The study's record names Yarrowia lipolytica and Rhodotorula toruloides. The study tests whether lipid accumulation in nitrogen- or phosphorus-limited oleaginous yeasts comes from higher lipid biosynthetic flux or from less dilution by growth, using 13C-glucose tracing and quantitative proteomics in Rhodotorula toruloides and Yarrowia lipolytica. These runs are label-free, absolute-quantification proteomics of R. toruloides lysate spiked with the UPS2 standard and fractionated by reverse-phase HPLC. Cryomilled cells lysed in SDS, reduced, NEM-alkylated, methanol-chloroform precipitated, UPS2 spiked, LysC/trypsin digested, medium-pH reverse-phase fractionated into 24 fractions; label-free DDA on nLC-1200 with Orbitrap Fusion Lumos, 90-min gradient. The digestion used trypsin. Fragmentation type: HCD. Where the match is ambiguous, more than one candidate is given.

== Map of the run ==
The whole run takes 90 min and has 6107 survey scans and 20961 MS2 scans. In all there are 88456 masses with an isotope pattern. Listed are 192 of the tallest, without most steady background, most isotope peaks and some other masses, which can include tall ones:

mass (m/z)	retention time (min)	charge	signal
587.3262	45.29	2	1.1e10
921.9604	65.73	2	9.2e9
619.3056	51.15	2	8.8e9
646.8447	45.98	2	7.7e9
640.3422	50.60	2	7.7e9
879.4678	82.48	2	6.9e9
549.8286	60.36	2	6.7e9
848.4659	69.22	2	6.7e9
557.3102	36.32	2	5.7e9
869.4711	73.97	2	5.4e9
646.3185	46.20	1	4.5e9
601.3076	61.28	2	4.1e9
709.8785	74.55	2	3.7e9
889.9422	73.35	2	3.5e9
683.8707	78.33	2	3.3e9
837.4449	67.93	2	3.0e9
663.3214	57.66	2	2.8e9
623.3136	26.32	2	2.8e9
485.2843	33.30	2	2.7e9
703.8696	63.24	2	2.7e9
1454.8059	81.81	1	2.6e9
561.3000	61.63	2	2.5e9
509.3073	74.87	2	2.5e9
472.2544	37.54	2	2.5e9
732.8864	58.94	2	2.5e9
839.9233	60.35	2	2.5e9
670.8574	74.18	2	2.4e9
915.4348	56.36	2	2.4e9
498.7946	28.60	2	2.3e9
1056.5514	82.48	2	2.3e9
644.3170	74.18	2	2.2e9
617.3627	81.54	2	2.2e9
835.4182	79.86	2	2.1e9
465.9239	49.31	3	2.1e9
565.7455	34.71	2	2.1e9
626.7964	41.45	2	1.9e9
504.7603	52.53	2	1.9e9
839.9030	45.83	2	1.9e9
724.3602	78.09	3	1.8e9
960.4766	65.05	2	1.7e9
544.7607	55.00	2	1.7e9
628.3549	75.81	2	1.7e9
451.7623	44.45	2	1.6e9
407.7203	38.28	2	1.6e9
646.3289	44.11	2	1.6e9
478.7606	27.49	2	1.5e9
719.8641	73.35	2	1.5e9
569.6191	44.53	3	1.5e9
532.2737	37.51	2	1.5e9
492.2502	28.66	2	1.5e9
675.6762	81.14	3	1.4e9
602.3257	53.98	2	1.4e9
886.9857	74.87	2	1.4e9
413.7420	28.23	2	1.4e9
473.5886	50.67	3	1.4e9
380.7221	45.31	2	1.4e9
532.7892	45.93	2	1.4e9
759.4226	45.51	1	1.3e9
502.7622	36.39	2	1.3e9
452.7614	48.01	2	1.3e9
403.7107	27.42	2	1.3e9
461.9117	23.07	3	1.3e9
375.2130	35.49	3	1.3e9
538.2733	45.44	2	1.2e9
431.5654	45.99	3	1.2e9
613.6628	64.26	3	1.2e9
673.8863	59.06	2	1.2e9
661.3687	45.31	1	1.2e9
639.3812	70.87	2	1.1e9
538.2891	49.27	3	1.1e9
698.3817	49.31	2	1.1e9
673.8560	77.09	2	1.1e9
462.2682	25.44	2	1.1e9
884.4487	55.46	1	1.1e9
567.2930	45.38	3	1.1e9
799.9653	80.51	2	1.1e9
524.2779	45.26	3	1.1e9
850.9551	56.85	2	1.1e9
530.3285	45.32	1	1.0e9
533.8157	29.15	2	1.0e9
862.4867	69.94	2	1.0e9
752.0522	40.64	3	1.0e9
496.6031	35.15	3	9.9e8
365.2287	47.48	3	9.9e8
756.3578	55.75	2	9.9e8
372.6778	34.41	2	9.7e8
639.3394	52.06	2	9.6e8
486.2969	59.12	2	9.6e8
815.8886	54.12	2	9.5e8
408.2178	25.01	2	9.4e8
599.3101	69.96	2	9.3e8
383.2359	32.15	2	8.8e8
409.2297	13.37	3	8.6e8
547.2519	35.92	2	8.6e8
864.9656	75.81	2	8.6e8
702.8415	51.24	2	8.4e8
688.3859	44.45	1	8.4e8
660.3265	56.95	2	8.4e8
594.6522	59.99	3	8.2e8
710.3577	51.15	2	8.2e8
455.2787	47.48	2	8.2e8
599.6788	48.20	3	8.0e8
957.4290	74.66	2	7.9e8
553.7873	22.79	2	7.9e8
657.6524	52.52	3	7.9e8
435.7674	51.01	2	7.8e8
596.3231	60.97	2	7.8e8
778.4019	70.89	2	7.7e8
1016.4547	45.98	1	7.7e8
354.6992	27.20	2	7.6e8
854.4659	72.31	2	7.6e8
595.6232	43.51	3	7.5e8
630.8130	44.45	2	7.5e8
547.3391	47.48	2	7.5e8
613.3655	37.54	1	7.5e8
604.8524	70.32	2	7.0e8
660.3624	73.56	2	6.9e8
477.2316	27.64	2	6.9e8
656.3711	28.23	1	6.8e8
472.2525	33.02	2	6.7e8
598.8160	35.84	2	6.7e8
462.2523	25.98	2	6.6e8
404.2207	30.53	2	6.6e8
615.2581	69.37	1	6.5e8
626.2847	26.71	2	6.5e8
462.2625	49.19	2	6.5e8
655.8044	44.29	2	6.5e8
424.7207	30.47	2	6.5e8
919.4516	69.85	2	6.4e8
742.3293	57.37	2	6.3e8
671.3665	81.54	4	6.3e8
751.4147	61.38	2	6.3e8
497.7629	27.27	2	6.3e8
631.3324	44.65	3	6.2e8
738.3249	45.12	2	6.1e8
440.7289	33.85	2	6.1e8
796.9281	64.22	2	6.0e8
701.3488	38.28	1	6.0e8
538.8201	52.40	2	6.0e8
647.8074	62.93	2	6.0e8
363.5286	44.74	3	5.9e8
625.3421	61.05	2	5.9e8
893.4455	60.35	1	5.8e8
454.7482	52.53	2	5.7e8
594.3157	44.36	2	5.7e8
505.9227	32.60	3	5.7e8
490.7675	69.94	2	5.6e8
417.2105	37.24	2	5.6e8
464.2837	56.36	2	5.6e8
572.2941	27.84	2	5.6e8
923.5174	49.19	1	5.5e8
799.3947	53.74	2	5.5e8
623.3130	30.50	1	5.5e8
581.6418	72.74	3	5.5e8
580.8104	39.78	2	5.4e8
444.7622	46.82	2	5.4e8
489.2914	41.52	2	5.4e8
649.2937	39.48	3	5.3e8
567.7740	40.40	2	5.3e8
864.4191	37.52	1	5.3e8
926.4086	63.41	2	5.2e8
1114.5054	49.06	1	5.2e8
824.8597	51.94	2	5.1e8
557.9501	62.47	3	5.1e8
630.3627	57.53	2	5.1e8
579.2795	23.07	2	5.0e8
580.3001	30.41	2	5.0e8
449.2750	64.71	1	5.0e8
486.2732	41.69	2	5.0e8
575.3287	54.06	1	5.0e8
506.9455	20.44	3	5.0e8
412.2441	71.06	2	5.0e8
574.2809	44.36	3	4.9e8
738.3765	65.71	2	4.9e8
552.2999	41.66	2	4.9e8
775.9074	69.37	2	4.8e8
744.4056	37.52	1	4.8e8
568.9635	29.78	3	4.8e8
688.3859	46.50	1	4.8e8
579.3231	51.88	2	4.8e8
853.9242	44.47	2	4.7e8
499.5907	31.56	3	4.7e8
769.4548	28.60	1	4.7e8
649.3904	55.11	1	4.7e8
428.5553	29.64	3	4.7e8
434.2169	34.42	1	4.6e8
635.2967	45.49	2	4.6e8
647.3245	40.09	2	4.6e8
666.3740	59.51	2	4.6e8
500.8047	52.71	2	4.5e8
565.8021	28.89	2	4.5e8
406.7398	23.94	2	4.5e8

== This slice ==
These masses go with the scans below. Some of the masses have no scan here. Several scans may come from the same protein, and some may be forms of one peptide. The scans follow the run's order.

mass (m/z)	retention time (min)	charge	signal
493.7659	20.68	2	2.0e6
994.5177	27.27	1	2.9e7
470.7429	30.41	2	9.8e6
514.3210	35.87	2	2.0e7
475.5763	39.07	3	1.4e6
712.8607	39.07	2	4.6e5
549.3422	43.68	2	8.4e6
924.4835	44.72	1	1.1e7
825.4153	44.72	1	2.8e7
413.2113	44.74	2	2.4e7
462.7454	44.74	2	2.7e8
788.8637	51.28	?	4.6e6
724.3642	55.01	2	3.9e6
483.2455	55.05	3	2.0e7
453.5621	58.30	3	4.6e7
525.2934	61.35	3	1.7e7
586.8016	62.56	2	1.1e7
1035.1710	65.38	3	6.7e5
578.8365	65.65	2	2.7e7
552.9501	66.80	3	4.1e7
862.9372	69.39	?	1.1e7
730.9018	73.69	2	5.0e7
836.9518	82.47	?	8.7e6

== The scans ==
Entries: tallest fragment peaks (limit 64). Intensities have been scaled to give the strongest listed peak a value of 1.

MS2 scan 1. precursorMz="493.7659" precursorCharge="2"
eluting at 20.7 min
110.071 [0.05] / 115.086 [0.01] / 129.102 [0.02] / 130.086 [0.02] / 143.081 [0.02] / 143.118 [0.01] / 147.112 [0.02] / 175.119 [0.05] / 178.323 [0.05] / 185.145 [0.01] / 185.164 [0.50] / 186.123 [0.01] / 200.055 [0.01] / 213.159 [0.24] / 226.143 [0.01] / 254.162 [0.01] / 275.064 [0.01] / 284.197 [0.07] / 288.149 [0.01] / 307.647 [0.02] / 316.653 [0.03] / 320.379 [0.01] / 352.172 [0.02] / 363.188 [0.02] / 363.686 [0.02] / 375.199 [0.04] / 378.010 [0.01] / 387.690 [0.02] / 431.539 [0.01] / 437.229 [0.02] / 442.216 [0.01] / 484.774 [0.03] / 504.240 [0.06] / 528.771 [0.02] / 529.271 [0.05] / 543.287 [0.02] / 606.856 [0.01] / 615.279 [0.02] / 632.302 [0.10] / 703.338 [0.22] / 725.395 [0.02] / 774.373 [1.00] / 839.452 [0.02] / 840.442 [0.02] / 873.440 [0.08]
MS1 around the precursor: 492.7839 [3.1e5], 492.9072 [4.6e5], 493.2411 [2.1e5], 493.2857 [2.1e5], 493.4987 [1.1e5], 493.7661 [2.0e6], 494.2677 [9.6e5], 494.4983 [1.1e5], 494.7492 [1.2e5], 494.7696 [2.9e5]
Proposed sequence: LVAAQEAER - 0.99
Source protein: BY PROTMAP: gi|342320351|gb|EGU12292.1| putative Tubulin binding protein [Rhodotorula glutinis ATCC 204091] (FGENESH: predicted gene_18.55, A0A0K3CRB4)
Ion assignments:
115.09: internal-AA-CO
143.08: internal-AA
175.12: y1
185.16: a2
213.16: b2
284.20: b3
307.65: y5-H2O²⁺
316.65: y5²⁺
352.17: y6²⁺
375.20: y3
387.69: y7²⁺
437.23: y8²⁺
504.24: y4
615.28: y5-NH3
632.30: y5
703.34: y6
774.37: y7
873.44: y8

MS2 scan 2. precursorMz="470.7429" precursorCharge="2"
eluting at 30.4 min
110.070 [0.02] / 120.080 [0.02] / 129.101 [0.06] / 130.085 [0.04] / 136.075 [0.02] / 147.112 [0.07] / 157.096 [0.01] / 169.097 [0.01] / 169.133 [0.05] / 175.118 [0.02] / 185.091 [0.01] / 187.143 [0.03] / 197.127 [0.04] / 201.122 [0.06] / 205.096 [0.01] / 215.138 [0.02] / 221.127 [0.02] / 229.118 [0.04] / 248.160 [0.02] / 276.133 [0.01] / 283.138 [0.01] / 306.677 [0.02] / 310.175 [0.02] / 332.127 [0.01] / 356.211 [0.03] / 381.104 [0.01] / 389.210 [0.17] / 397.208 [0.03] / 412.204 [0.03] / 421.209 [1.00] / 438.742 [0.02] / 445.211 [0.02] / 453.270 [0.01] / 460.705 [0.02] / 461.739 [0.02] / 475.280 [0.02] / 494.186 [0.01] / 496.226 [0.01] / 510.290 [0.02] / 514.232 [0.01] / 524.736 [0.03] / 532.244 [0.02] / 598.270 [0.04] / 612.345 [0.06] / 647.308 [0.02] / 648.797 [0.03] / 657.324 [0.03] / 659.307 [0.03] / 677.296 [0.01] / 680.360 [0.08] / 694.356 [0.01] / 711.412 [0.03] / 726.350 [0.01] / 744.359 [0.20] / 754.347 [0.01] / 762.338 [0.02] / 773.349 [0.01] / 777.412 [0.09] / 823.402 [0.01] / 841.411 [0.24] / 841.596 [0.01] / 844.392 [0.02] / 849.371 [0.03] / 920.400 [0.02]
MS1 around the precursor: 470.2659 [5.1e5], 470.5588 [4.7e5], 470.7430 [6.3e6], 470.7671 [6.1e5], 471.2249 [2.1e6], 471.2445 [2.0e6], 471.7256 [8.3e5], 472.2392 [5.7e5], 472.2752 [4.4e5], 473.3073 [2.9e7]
Proposed sequence: VPSM[Oxidation]LSYK - 0.99
Source protein: phosphoserine transaminase (FGENESH: predicted gene_7.280, A0A0K3CE89)
Ion assignments:
129.10: y1-H2O
130.09: y1-NH3
136.08: imm Y
147.11: y1
157.10: internal-PS-CO
169.13: a2
185.09: internal-PS
197.13: b2
201.12: internal-LS
310.18: y2
332.13: internal-PSM[Oxidation]
389.21: y7-CH4SO²⁺
397.21: y3
412.20: y7-H2O²⁺
421.21: y7²⁺
438.74: precursor-CH4SO²⁺
445.21: internal-PSM[Oxidation]L
461.74: precursor-H2O²⁺
510.29: y4
532.24: internal-PSM[Oxidation]LS
657.32: y5
680.36: y6-CH4SO
726.35: y6-H2O
744.36: y6
777.41: y7-CH4SO
823.40: y7-H2O
841.41: y7

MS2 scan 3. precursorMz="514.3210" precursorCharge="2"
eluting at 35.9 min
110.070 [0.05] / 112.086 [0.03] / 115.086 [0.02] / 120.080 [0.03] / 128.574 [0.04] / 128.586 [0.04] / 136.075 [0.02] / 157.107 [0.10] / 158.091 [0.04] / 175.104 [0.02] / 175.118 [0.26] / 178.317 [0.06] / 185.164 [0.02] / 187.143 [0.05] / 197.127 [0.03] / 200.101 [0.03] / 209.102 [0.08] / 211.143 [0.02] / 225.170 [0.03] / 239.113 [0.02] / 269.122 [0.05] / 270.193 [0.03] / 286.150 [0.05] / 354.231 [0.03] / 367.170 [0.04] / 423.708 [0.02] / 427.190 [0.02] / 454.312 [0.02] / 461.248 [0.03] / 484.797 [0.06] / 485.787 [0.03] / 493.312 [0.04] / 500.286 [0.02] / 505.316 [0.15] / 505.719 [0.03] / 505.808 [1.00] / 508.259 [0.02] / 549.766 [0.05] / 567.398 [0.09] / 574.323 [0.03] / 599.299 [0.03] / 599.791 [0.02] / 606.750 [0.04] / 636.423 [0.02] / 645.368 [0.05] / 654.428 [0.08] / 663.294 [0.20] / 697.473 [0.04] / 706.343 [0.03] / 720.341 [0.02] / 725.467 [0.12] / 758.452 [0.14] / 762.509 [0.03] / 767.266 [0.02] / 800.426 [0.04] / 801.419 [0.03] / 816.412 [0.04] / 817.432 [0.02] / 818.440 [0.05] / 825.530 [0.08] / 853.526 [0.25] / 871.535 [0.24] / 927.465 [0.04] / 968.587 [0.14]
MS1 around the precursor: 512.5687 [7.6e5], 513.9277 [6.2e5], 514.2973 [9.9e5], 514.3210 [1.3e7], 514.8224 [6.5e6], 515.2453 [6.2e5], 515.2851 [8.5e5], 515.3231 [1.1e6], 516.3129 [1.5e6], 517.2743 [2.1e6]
Proposed sequence: RLLALSAQR - 0.99
Source protein: Transcription initiation factor TFIID subunit 10 (RHTO0S_04e05842g, A0A061AVZ1)
Ion assignments:
112.09: imm R-NH3
157.11: y1-H2O
158.09: y1-NH3
175.12: y1
200.10: internal-AQ
270.19: b2
286.15: y2-NH3
354.23: b7-H2O²⁺
454.31: b4
461.25: y4
505.32: precursor-H2O²⁺
505.81: precursor-NH3²⁺
567.40: b5
636.42: b6-H2O
645.37: y6
654.43: b6
697.47: a7
725.47: b7
758.45: y7
825.53: a8
853.53: b8
871.54: y8

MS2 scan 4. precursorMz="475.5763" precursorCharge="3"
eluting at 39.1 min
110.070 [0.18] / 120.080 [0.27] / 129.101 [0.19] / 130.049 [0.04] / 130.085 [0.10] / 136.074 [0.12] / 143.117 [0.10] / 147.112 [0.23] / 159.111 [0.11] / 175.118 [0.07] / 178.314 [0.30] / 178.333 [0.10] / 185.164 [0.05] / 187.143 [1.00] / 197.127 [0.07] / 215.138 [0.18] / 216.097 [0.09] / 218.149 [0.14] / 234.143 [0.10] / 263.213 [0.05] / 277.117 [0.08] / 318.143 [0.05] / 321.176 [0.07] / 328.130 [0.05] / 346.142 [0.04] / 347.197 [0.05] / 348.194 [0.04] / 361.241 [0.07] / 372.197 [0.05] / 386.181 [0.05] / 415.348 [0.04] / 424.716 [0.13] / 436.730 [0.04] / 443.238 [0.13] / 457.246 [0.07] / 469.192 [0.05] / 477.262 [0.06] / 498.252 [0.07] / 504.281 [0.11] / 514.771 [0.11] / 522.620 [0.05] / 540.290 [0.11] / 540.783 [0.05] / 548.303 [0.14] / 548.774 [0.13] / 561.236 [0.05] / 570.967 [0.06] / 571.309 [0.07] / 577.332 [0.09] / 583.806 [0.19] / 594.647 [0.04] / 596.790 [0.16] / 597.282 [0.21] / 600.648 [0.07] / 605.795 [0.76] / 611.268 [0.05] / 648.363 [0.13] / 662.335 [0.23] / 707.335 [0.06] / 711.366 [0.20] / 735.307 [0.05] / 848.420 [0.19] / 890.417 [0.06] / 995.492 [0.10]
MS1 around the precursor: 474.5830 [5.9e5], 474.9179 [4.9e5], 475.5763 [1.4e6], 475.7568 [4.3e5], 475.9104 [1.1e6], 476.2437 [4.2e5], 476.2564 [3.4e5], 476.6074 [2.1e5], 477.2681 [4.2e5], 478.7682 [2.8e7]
Proposed sequence: TLNTFHYAGVSSK - 0.99
Source protein: DNA-directed RNA polymerase subunit (RHTO0S_10e07690g, A0A061B639)
Ion assignments:
110.07: imm H
120.08: imm F
129.10: y1-H2O
130.09: y1-NH3
136.07: imm Y
147.11: y1
187.14: a2
197.13: b2-H2O
215.14: b2
216.10: internal-NT
234.14: y2
321.18: y3
386.18: internal-TFH
424.72: y8²⁺
477.26: y5
498.25: y9²⁺
548.30: y6
548.77: y10²⁺
596.79: y11-H2O²⁺
597.28: y11-NH3²⁺
605.80: y11²⁺
662.34: y12²⁺
711.37: y7
848.42: y8
995.49: y9

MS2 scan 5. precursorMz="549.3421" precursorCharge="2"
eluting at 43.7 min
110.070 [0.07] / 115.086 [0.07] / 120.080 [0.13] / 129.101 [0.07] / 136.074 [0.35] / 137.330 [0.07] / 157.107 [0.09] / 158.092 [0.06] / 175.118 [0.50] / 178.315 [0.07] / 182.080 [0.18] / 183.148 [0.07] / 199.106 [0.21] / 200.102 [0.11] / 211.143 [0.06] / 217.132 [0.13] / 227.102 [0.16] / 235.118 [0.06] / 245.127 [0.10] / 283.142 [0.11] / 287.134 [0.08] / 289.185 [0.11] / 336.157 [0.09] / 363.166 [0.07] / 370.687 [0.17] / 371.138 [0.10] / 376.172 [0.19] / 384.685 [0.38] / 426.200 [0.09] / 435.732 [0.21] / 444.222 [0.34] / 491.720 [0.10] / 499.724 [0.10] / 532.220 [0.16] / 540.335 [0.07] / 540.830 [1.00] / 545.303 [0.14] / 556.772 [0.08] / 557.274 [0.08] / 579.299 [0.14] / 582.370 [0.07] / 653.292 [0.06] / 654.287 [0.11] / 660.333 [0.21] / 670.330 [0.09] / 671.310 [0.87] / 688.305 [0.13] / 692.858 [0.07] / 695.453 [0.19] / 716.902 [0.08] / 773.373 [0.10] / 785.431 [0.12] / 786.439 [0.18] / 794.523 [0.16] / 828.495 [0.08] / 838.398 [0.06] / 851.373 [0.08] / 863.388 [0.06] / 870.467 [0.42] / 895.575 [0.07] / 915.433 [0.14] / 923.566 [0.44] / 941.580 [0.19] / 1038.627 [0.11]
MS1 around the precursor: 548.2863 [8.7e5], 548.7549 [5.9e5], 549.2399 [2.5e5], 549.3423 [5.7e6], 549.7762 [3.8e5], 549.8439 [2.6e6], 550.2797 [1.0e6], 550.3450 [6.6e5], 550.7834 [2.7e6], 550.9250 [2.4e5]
Proposed sequence: RLQALLVER - 0.90
Source protein: BY PROTMAP: gi|342320351|gb|EGU12292.1| putative Tubulin binding protein [Rhodotorula glutinis ATCC 204091] (FGENESH: predicted gene_18.55, A0A0K3CRB4)
Ion assignments:
157.11: y1-H2O
158.09: y1-NH3
175.12: y1
287.13: y2-NH3
540.34: precursor-H2O²⁺
540.83: precursor-NH3²⁺
582.37: b5
695.45: b6
794.52: b7
828.50: y7
895.58: a8
923.57: b8
941.58: y8

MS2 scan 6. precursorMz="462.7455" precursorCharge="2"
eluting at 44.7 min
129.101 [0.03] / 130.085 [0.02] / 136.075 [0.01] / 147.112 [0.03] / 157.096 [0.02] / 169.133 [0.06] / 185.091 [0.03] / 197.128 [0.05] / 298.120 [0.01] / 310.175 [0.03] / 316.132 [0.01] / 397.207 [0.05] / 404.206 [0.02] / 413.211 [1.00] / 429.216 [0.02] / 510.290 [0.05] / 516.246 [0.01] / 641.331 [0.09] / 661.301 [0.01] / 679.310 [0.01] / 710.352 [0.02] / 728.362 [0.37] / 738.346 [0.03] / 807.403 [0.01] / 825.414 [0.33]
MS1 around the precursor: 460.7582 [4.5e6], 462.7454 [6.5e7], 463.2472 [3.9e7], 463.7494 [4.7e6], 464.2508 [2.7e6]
Compared with scan 2, the neutral mass is about 15.99 Da lighter. The peaks in common include scan 2's b2, y1, y2, y3 and y4. Moved by the same mass, divided by the ion's charge: that scan's y5 to 641.33, y6 to 728.36, y7 to 825.41, y7²⁺ to 413.21.
Proposed sequence: VPSMLSYK - 0.99
Source protein: phosphoserine transaminase (FGENESH: predicted gene_7.280, A0A0K3CE89)
Ion assignments:
129.10: y1-H2O
130.09: y1-NH3
136.08: imm Y
147.11: y1
157.10: internal-PS-CO
169.13: a2
185.09: internal-PS
197.13: b2
298.12: internal-PSM-H2O
310.18: y2
316.13: internal-PSM
397.21: y3
404.21: y7-H2O²⁺
413.21: y7²⁺
429.22: internal-PSML
510.29: y4
516.25: internal-PSMLS
641.33: y5
679.31: internal-PSMLSY
710.35: y6-H2O
728.36: y6
807.40: y7-H2O
825.41: y7

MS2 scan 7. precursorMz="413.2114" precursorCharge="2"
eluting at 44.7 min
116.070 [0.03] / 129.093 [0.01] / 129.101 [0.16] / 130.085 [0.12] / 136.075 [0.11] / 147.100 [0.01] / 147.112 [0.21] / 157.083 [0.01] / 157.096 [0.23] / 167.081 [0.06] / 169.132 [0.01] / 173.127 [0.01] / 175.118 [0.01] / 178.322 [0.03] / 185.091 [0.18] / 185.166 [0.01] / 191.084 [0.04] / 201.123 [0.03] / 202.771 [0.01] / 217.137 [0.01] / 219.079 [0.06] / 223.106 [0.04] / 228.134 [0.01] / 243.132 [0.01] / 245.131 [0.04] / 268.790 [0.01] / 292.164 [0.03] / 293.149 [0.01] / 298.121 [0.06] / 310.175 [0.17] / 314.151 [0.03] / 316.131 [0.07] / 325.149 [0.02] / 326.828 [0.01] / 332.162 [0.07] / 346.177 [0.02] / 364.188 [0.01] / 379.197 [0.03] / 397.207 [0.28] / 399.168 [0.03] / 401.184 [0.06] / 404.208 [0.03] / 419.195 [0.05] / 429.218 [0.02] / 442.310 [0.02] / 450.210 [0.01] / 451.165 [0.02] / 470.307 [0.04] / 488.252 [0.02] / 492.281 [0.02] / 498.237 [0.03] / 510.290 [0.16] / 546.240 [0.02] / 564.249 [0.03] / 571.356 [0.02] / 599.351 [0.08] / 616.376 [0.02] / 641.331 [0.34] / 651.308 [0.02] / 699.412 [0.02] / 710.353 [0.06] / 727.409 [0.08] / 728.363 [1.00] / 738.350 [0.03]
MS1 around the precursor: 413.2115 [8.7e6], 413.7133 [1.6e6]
Relative to scan 6, this peptide measures about 99.07 Da lighter. The two peak together, so the shorter may have broken off the longer in the ion source. The peaks in common include scan 6's y1, y2, y3, y4, y5 and y6.
Proposed sequence: PSMLSYK - 0.99
Source protein: phosphoserine transaminase (FGENESH: predicted gene_7.280, A0A0K3CE89)
Ion assignments:
129.10: y1-H2O
130.09: y1-NH3
136.08: imm Y
147.11: y1
157.10: a2
167.08: b2-H2O
173.13: internal-LS-CO
185.09: b2
191.08: internal-SM-CO
201.12: internal-LS
217.14: internal-ML-CO
219.08: internal-SM
245.13: internal-ML
292.16: y2-H2O
293.15: y2-NH3
298.12: b3-H2O
310.18: y2
314.15: internal-SML-H2O
316.13: b3
332.16: internal-SML
346.18: internal-LSY-H2O
364.19: internal-LSY
379.20: y3-H2O
397.21: y3
404.21: precursor-H2O²⁺
419.20: internal-SMLS
429.22: b4
492.28: y4-H2O
498.24: b5-H2O
510.29: y4
641.33: y5
710.35: y6-H2O
728.36: y6

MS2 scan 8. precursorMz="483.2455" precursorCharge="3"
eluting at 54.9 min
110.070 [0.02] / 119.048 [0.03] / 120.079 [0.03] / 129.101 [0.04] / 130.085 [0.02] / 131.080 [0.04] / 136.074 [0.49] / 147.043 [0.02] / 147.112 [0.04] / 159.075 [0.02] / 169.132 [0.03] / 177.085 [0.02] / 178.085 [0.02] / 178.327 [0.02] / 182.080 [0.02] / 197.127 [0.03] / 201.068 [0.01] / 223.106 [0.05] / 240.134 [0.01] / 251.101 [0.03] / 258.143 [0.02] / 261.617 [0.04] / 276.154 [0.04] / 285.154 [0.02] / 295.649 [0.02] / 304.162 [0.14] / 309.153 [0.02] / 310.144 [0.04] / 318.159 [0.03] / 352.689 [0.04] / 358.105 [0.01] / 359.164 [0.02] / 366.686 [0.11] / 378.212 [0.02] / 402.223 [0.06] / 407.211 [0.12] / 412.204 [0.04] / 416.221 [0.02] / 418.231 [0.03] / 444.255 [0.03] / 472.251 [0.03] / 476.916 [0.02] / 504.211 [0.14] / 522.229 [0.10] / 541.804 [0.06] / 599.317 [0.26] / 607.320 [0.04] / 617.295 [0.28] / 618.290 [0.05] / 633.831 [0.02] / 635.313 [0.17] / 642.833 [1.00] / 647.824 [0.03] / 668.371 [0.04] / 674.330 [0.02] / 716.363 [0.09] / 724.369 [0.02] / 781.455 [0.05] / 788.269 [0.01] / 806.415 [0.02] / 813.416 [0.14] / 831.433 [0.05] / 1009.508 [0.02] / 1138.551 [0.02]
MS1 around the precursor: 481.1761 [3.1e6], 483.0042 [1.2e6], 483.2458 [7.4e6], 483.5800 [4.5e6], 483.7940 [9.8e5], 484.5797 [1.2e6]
Proposed sequence: YSDRIPVIC[Nethylmaleimide]EK - 0.99
Source protein: Autophagy-related protein (AAT19DRAFT_13543, A0A2T0ABV1)
Ion assignments:
129.10: y1-H2O
130.09: y1-NH3
136.07: imm Y
147.11: y1
169.13: internal-PV-CO
197.13: internal-PV
223.11: a2
251.10: b2
258.14: y2-H2O
261.62: b4²⁺
276.15: y2
309.15: y4²⁺
318.16: b5²⁺
358.11: internal-C[Nethylmaleimide]E
359.16: internal-SDR
366.69: b6²⁺
407.21: y6²⁺
416.22: b7²⁺
472.25: internal-SDRI
504.21: y3
522.23: b4
541.80: y8²⁺
599.32: y9²⁺
607.32: a5
617.30: y4
618.29: b5-NH3
633.83: y10-H2O²⁺
635.31: b5
642.83: y10²⁺
716.36: y5
724.37: precursor²⁺
813.42: y6
831.43: b7

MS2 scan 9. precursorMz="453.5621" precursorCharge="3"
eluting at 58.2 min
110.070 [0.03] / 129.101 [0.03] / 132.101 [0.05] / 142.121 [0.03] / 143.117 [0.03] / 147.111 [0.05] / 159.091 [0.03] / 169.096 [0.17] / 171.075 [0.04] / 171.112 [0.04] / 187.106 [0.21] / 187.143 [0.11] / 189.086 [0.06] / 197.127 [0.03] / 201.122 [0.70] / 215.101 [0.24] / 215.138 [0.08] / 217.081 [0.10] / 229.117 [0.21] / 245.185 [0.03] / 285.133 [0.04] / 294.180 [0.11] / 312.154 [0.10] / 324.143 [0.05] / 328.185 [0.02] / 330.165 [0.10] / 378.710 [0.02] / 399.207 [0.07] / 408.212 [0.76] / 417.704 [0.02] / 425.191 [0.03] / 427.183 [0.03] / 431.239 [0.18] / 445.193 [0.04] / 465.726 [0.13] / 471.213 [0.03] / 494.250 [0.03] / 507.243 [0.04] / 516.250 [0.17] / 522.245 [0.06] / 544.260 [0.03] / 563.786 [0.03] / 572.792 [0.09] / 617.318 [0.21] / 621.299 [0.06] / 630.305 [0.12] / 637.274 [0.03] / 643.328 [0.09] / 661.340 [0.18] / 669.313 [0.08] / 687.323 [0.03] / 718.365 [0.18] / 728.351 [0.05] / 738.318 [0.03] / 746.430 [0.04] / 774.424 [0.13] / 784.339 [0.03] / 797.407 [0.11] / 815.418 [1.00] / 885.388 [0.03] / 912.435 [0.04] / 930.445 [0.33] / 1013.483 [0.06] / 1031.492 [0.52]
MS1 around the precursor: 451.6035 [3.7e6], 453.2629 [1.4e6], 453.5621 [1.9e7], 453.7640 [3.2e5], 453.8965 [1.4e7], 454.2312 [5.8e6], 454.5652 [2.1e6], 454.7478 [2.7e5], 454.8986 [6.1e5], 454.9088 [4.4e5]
Proposed sequence: VDITDPTWHFK - 0.99
Source protein: DNA-directed RNA polymerase subunit (RHTO0S_10e07690g, A0A061B639)
Ion assignments:
110.07: imm H
129.10: y1-H2O
147.11: y1
159.09: imm W
187.11: a2
187.14: internal-IT-CO
189.09: internal-TD-CO
197.13: internal-IT-H2O
201.12: internal-DI-CO
215.10: b2
215.14: internal-IT
217.08: internal-TD
229.12: internal-DI
285.13: internal-HF
294.18: y2
312.15: internal-DIT-H2O
324.14: internal-WH
328.19: b3
330.17: internal-DIT
399.21: y6-H2O²⁺
408.21: y6²⁺
425.19: internal-TWH
431.24: y3
445.19: internal-DITD
465.73: y7²⁺
471.21: internal-WHF
507.24: y8-H2O²⁺
516.25: y8²⁺
522.25: internal-PTWH
544.26: b5
563.79: y9-H2O²⁺
572.79: y9²⁺
617.32: y4
621.30: y10-H2O²⁺
630.31: y10²⁺
669.31: internal-PTWHF
718.37: y5
797.41: y6-H2O
815.42: y6
912.44: y7-H2O
930.45: y7
1013.48: y8-H2O
1031.49: y8

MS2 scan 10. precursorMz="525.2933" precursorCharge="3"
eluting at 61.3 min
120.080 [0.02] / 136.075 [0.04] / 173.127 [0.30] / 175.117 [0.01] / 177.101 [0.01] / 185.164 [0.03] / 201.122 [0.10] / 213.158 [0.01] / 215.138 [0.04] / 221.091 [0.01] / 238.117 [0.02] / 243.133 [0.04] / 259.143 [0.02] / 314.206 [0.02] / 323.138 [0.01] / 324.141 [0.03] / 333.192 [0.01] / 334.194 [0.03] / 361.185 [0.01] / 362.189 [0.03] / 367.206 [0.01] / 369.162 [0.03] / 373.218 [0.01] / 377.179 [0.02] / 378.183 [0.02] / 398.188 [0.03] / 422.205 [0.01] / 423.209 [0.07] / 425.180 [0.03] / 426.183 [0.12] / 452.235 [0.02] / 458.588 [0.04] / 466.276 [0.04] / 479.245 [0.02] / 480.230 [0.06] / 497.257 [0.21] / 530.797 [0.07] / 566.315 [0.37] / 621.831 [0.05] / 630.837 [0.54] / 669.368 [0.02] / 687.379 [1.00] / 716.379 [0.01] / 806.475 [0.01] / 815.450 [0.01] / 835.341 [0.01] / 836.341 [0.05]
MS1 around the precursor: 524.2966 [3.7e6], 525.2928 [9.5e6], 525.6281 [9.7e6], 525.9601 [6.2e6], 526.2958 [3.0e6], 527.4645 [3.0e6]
Proposed sequence: SIIEAEVVGFRPTR - 0.99
Source protein: FAD dependent oxidoreductase domain-containing protein (AAT19DRAFT_11876, A0A2S9ZVS6)
Ion assignments:
120.08: imm F
173.13: a2
175.12: y1
201.12: b2
215.14: internal-IE-CO
243.13: internal-IE
259.14: y2-NH3
314.21: b3
367.21: y6²⁺
373.22: y3
458.59: y12³⁺
466.28: y8²⁺
530.80: y9²⁺
566.32: y10²⁺
621.83: y11-H2O²⁺
630.84: y11²⁺
687.38: y12²⁺
716.38: y6-NH3
815.45: y7-NH3

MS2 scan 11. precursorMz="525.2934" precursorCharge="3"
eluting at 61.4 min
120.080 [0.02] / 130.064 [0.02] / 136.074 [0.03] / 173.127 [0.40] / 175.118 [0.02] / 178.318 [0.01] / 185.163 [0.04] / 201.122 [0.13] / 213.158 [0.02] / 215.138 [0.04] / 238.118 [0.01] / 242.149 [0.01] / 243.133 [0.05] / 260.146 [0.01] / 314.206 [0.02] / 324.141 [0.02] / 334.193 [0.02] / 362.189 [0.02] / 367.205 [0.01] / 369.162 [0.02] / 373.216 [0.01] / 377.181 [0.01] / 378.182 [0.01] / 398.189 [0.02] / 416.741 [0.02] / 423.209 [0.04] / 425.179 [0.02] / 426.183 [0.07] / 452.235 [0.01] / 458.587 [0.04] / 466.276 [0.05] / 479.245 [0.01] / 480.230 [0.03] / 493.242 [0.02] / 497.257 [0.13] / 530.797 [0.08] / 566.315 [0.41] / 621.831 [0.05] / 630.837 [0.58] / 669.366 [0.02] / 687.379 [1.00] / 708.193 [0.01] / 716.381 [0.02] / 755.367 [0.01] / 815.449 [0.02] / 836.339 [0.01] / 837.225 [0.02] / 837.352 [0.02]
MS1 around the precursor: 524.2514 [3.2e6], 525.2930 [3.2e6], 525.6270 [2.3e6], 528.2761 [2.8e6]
Same precursor as scan 10 and at about the same time. The peaks in common include scan 10's y3, y6²⁺, y8²⁺, y9²⁺, y10²⁺, y11²⁺, y12²⁺ and y12³⁺.
Proposed sequence: SIIEAEVVGFRPTR - 0.99
Source protein: FAD dependent oxidoreductase domain-containing protein (AAT19DRAFT_11876, A0A2S9ZVS6)
Ion assignments:
120.08: imm F
173.13: a2
175.12: y1
201.12: b2
215.14: internal-IE-CO
243.13: internal-IE
314.21: b3
367.21: y6²⁺
373.22: y3
416.74: y7²⁺
458.59: y12³⁺
466.28: y8²⁺
530.80: y9²⁺
566.32: y10²⁺
621.83: y11-H2O²⁺
630.84: y11²⁺
687.38: y12²⁺
716.38: y6-NH3
815.45: y7-NH3

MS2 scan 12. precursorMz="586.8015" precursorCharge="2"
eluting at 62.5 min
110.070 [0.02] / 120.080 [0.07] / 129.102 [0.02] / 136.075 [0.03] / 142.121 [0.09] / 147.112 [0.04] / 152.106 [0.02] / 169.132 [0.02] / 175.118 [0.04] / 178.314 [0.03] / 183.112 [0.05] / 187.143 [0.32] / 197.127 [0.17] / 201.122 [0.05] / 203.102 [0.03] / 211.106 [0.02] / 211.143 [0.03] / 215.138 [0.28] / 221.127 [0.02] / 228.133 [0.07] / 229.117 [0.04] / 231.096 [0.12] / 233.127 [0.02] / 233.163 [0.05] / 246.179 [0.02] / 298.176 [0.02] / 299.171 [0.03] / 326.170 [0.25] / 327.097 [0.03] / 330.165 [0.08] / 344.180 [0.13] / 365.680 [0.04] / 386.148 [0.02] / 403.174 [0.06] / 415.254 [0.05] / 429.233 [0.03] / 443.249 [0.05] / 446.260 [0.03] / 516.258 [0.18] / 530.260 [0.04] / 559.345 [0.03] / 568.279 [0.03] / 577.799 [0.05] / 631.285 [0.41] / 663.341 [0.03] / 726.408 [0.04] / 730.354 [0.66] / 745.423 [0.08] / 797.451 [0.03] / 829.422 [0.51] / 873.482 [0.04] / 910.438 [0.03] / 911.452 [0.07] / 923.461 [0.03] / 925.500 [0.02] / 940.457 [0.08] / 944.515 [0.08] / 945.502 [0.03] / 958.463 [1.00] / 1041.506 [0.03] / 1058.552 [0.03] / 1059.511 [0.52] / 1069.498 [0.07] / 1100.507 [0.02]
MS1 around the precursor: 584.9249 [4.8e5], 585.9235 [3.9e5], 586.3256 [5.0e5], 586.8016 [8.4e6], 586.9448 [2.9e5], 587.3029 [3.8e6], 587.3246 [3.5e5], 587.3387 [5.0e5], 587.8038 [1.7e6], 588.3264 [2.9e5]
Proposed sequence: ITEVVDIC[Nethylmaleimide]R - 0.99
Source protein: Putative microtubule-associated protein (FGENESH: predicted gene_14.155, A0A0K3CM56)
Ion assignments:
175.12: y1
187.14: a2
197.13: b2-H2O
201.12: internal-EV-CO
203.10: internal-TE-CO
211.11: internal-EV-H2O
215.14: b2
229.12: internal-EV
231.10: internal-TE
326.17: b3-H2O
330.17: internal-TEV
344.18: b3
365.68: y5²⁺
386.15: y2-NH3
403.17: y2
415.25: a4
429.23: internal-TEVV
443.25: b4
516.26: y3
530.26: y8²⁺
577.80: precursor-H2O²⁺
631.29: y4
730.35: y5
829.42: y6
940.46: y7-H2O
958.46: y7
1041.51: y8-H2O
1059.51: y8

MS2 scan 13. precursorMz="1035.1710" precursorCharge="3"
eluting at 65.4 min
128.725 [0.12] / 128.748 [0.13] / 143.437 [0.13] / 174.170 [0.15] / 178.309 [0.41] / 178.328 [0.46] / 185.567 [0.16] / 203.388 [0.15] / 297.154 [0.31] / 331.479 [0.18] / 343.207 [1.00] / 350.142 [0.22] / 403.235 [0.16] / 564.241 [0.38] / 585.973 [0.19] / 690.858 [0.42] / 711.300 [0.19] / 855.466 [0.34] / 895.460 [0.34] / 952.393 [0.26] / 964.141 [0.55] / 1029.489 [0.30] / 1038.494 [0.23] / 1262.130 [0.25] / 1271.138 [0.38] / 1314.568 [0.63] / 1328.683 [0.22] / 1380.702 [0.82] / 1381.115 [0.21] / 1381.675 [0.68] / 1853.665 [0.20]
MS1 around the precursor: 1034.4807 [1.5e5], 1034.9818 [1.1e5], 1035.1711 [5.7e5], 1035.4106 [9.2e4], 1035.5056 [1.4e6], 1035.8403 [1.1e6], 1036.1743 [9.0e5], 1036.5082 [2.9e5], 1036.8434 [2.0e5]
Proposed sequence: [Acetyl]-TAPHDPYQYAQPAAGLPQYHGLQVDPAR - 0.60
Source protein: Putative microtubule-associated protein (FGENESH: predicted gene_14.155, A0A0K3CM56), if the peptide is right
Ion assignments:
297.15: internal-AQP
343.21: y3
564.24: b5
690.86: y12²⁺
855.47: y8
895.46: y17²⁺
1029.49: precursor-NH3³⁺
1262.13: y23-NH3²⁺
1314.57: b11
1380.70: y12

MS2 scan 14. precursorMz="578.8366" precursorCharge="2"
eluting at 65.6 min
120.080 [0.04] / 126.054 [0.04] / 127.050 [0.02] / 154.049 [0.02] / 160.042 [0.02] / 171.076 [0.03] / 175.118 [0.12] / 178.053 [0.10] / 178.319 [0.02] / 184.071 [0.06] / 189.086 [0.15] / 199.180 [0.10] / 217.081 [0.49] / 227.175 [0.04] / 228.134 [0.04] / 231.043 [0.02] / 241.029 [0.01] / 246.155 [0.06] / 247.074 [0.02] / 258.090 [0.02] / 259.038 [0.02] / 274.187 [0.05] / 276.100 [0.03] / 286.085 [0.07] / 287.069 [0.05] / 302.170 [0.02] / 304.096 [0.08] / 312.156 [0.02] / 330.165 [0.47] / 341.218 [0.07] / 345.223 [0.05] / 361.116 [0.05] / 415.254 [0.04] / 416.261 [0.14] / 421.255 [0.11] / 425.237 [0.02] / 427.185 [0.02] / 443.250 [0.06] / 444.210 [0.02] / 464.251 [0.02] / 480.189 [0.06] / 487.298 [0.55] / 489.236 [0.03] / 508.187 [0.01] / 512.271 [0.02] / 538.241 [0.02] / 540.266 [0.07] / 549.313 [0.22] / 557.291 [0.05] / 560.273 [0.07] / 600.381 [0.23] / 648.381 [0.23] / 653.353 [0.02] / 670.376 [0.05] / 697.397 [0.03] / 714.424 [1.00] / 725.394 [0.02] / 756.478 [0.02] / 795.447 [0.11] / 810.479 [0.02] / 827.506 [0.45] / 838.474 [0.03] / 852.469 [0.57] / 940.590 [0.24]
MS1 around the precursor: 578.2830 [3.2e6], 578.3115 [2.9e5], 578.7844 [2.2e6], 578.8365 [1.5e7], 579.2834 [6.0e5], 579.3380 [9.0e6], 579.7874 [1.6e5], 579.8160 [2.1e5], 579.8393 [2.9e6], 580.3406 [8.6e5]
Proposed sequence: SELINIAAVAR - 0.99
Source protein: DNA-directed RNA polymerase subunit (RHTO0S_10e07690g, A0A061B639)
Ion assignments:
175.12: y1
189.09: a2
199.18: internal-LI-CO
217.08: b2
227.18: internal-LI
228.13: internal-IN
246.16: y2
302.17: a3
312.16: b3-H2O
330.17: b3
341.22: internal-LIN
345.22: y3
415.25: a4
416.26: y4
425.24: b4-H2O
443.25: b4
487.30: y5
540.27: b5-NH3
557.29: b5
600.38: y6
653.35: b6-NH3
670.38: b6
697.40: y7-NH3
714.42: y7
810.48: y8-NH3
827.51: y8
940.59: y9

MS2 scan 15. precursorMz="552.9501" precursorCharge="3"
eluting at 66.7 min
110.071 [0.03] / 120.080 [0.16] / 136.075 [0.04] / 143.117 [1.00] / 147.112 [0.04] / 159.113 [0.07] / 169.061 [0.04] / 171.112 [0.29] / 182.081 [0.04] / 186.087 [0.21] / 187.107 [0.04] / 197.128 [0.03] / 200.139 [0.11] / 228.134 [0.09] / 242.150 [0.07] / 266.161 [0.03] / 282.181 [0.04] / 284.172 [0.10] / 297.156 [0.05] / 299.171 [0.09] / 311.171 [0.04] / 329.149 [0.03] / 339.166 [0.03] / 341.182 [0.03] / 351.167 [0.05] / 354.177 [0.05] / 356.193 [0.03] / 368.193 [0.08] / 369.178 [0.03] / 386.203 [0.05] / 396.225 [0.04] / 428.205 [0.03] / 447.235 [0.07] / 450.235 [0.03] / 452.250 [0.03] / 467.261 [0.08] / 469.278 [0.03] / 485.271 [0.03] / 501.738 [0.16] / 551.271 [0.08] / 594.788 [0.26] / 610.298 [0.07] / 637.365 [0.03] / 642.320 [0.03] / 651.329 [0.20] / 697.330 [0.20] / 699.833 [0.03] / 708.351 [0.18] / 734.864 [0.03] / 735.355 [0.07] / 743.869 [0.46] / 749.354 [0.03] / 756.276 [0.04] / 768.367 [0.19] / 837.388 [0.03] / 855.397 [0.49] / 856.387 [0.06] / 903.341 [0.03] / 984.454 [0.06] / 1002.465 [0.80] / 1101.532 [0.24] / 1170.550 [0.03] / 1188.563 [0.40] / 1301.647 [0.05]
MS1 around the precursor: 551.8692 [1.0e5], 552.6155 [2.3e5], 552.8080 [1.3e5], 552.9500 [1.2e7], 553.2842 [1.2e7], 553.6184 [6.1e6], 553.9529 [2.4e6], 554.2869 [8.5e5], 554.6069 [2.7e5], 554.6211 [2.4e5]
Proposed sequence: unassigned

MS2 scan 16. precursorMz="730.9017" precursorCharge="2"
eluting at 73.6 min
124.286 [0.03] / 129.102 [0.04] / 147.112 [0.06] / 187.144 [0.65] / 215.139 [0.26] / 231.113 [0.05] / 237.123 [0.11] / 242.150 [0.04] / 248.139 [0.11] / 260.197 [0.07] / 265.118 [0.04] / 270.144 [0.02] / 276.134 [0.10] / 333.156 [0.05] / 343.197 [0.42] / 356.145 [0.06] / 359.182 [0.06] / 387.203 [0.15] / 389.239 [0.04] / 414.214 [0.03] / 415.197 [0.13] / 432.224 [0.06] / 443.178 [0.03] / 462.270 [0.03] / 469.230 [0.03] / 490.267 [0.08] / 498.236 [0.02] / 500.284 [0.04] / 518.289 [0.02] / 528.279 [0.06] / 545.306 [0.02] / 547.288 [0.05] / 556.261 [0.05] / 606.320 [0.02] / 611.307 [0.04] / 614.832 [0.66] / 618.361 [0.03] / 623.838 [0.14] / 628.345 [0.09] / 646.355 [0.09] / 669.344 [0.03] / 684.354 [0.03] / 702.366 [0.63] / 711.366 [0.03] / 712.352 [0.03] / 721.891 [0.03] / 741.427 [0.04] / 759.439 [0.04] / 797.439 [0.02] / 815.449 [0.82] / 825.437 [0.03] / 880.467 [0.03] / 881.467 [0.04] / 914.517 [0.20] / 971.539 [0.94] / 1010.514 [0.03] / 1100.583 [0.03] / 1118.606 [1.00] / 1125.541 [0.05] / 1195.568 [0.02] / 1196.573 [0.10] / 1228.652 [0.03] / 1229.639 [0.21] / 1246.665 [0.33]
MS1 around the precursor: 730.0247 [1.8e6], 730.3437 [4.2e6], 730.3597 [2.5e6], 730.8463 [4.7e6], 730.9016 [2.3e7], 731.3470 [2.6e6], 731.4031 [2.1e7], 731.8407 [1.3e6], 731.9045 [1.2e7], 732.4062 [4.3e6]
Proposed sequence: TIQFGVLSPEEIK - 0.99
Source protein: DNA-directed RNA polymerase subunit (RHTO0S_10e07690g, A0A061B639)
Ion assignments:
129.10: y1-H2O
147.11: y1
187.14: a2
215.14: b2
242.15: internal-IQ
248.14: internal-QF-CO
260.20: y2
276.13: internal-QF
333.16: internal-QFG
343.20: b3
356.15: internal-PEE
389.24: y3
432.22: internal-QFGV
443.18: internal-SPEE
462.27: a4
469.23: internal-PEEI
490.27: b4
547.29: b5
614.83: y11-H2O²⁺
618.36: a6
623.84: y11²⁺
628.35: b6-H2O
646.36: b6
684.35: y6-H2O
702.37: y6
721.89: precursor-H2O²⁺
741.43: b7-H2O
759.44: b7
797.44: y7-H2O
815.45: y7
914.52: y8
971.54: y9
1118.61: y10
1228.65: y11-H2O
1229.64: y11-NH3
1246.67: y11

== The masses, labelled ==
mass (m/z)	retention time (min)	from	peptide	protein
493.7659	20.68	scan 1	LVAAQEAER	BY PROTMAP: gi|342320351|gb|EGU12292.1| putative Tubulin binding protein [Rhodotorula glutinis ATCC 204091] (A0A0K3CRB4)
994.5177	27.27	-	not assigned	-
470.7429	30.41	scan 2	VPSM[Oxidation]LSYK	phosphoserine transaminase (A0A0K3CE89)
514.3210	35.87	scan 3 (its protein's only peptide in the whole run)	RLLALSAQR	Transcription initiation factor TFIID subunit 10 (A0A061AVZ1) (rests on one peptide)
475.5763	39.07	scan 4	TLNTFHYAGVSSK	DNA-directed RNA polymerase subunit (A0A061B639)
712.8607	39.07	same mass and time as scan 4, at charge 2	TLNTFHYAGVSSK	DNA-directed RNA polymerase subunit (A0A061B639)
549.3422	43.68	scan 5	RLQALLVER	BY PROTMAP: gi|342320351|gb|EGU12292.1| putative Tubulin binding protein [Rhodotorula glutinis ATCC 204091] (A0A0K3CRB4)
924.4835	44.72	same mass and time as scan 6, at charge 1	VPSMLSYK	phosphoserine transaminase (A0A0K3CE89)
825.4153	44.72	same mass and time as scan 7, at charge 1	PSMLSYK	phosphoserine transaminase (A0A0K3CE89)
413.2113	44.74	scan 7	PSMLSYK	phosphoserine transaminase (A0A0K3CE89)
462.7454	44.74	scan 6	VPSMLSYK	phosphoserine transaminase (A0A0K3CE89)
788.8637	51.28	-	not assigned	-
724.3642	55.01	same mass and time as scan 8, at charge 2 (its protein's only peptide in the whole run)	YSDRIPVIC[Nethylmaleimide]EK	Autophagy-related protein (A0A2T0ABV1) (rests on one peptide)
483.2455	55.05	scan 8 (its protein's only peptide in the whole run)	YSDRIPVIC[Nethylmaleimide]EK	Autophagy-related protein (A0A2T0ABV1) (rests on one peptide)
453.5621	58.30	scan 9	VDITDPTWHFK	DNA-directed RNA polymerase subunit (A0A061B639)
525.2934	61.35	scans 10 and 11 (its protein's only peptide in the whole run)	SIIEAEVVGFRPTR	FAD dependent oxidoreductase domain-containing protein (A0A2S9ZVS6) (rests on one peptide)
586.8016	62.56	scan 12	ITEVVDIC[Nethylmaleimide]R	Putative microtubule-associated protein (A0A0K3CM56)
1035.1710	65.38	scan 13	[Acetyl]-TAPHDPYQYAQPAAGLPQYHGLQVDPAR (uncertain)	Putative microtubule-associated protein (A0A0K3CM56), if the peptide is right
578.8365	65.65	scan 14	SELINIAAVAR	DNA-directed RNA polymerase subunit (A0A061B639)
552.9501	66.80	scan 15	not assigned	-
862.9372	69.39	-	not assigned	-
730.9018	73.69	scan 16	TIQFGVLSPEEIK	DNA-directed RNA polymerase subunit (A0A061B639)
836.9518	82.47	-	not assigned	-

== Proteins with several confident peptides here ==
- Scans 1 and 5: 2 peptides of BY PROTMAP: gi|342320351|gb|EGU12292.1| putative Tubulin binding protein [Rhodotorula glutinis ATCC 204091] (FGENESH: predicted gene_18.55, A0A0K3CRB4). These scans cover residues 364-372 and 2274-2282 of its 2701 residues.
- Scans 2, 6 and 7: 2 peptides of phosphoserine transaminase (FGENESH: predicted gene_7.280, A0A0K3CE89). These scans cover residues 268-275 of its 420 residues.
- Scans 4, 9, 14 and 16: 4 peptides of DNA-directed RNA polymerase subunit (RHTO0S_10e07690g, A0A061B639). These scans cover residues 18-30, 511-521, 911-921 and 1092-1104 of its 1770 residues.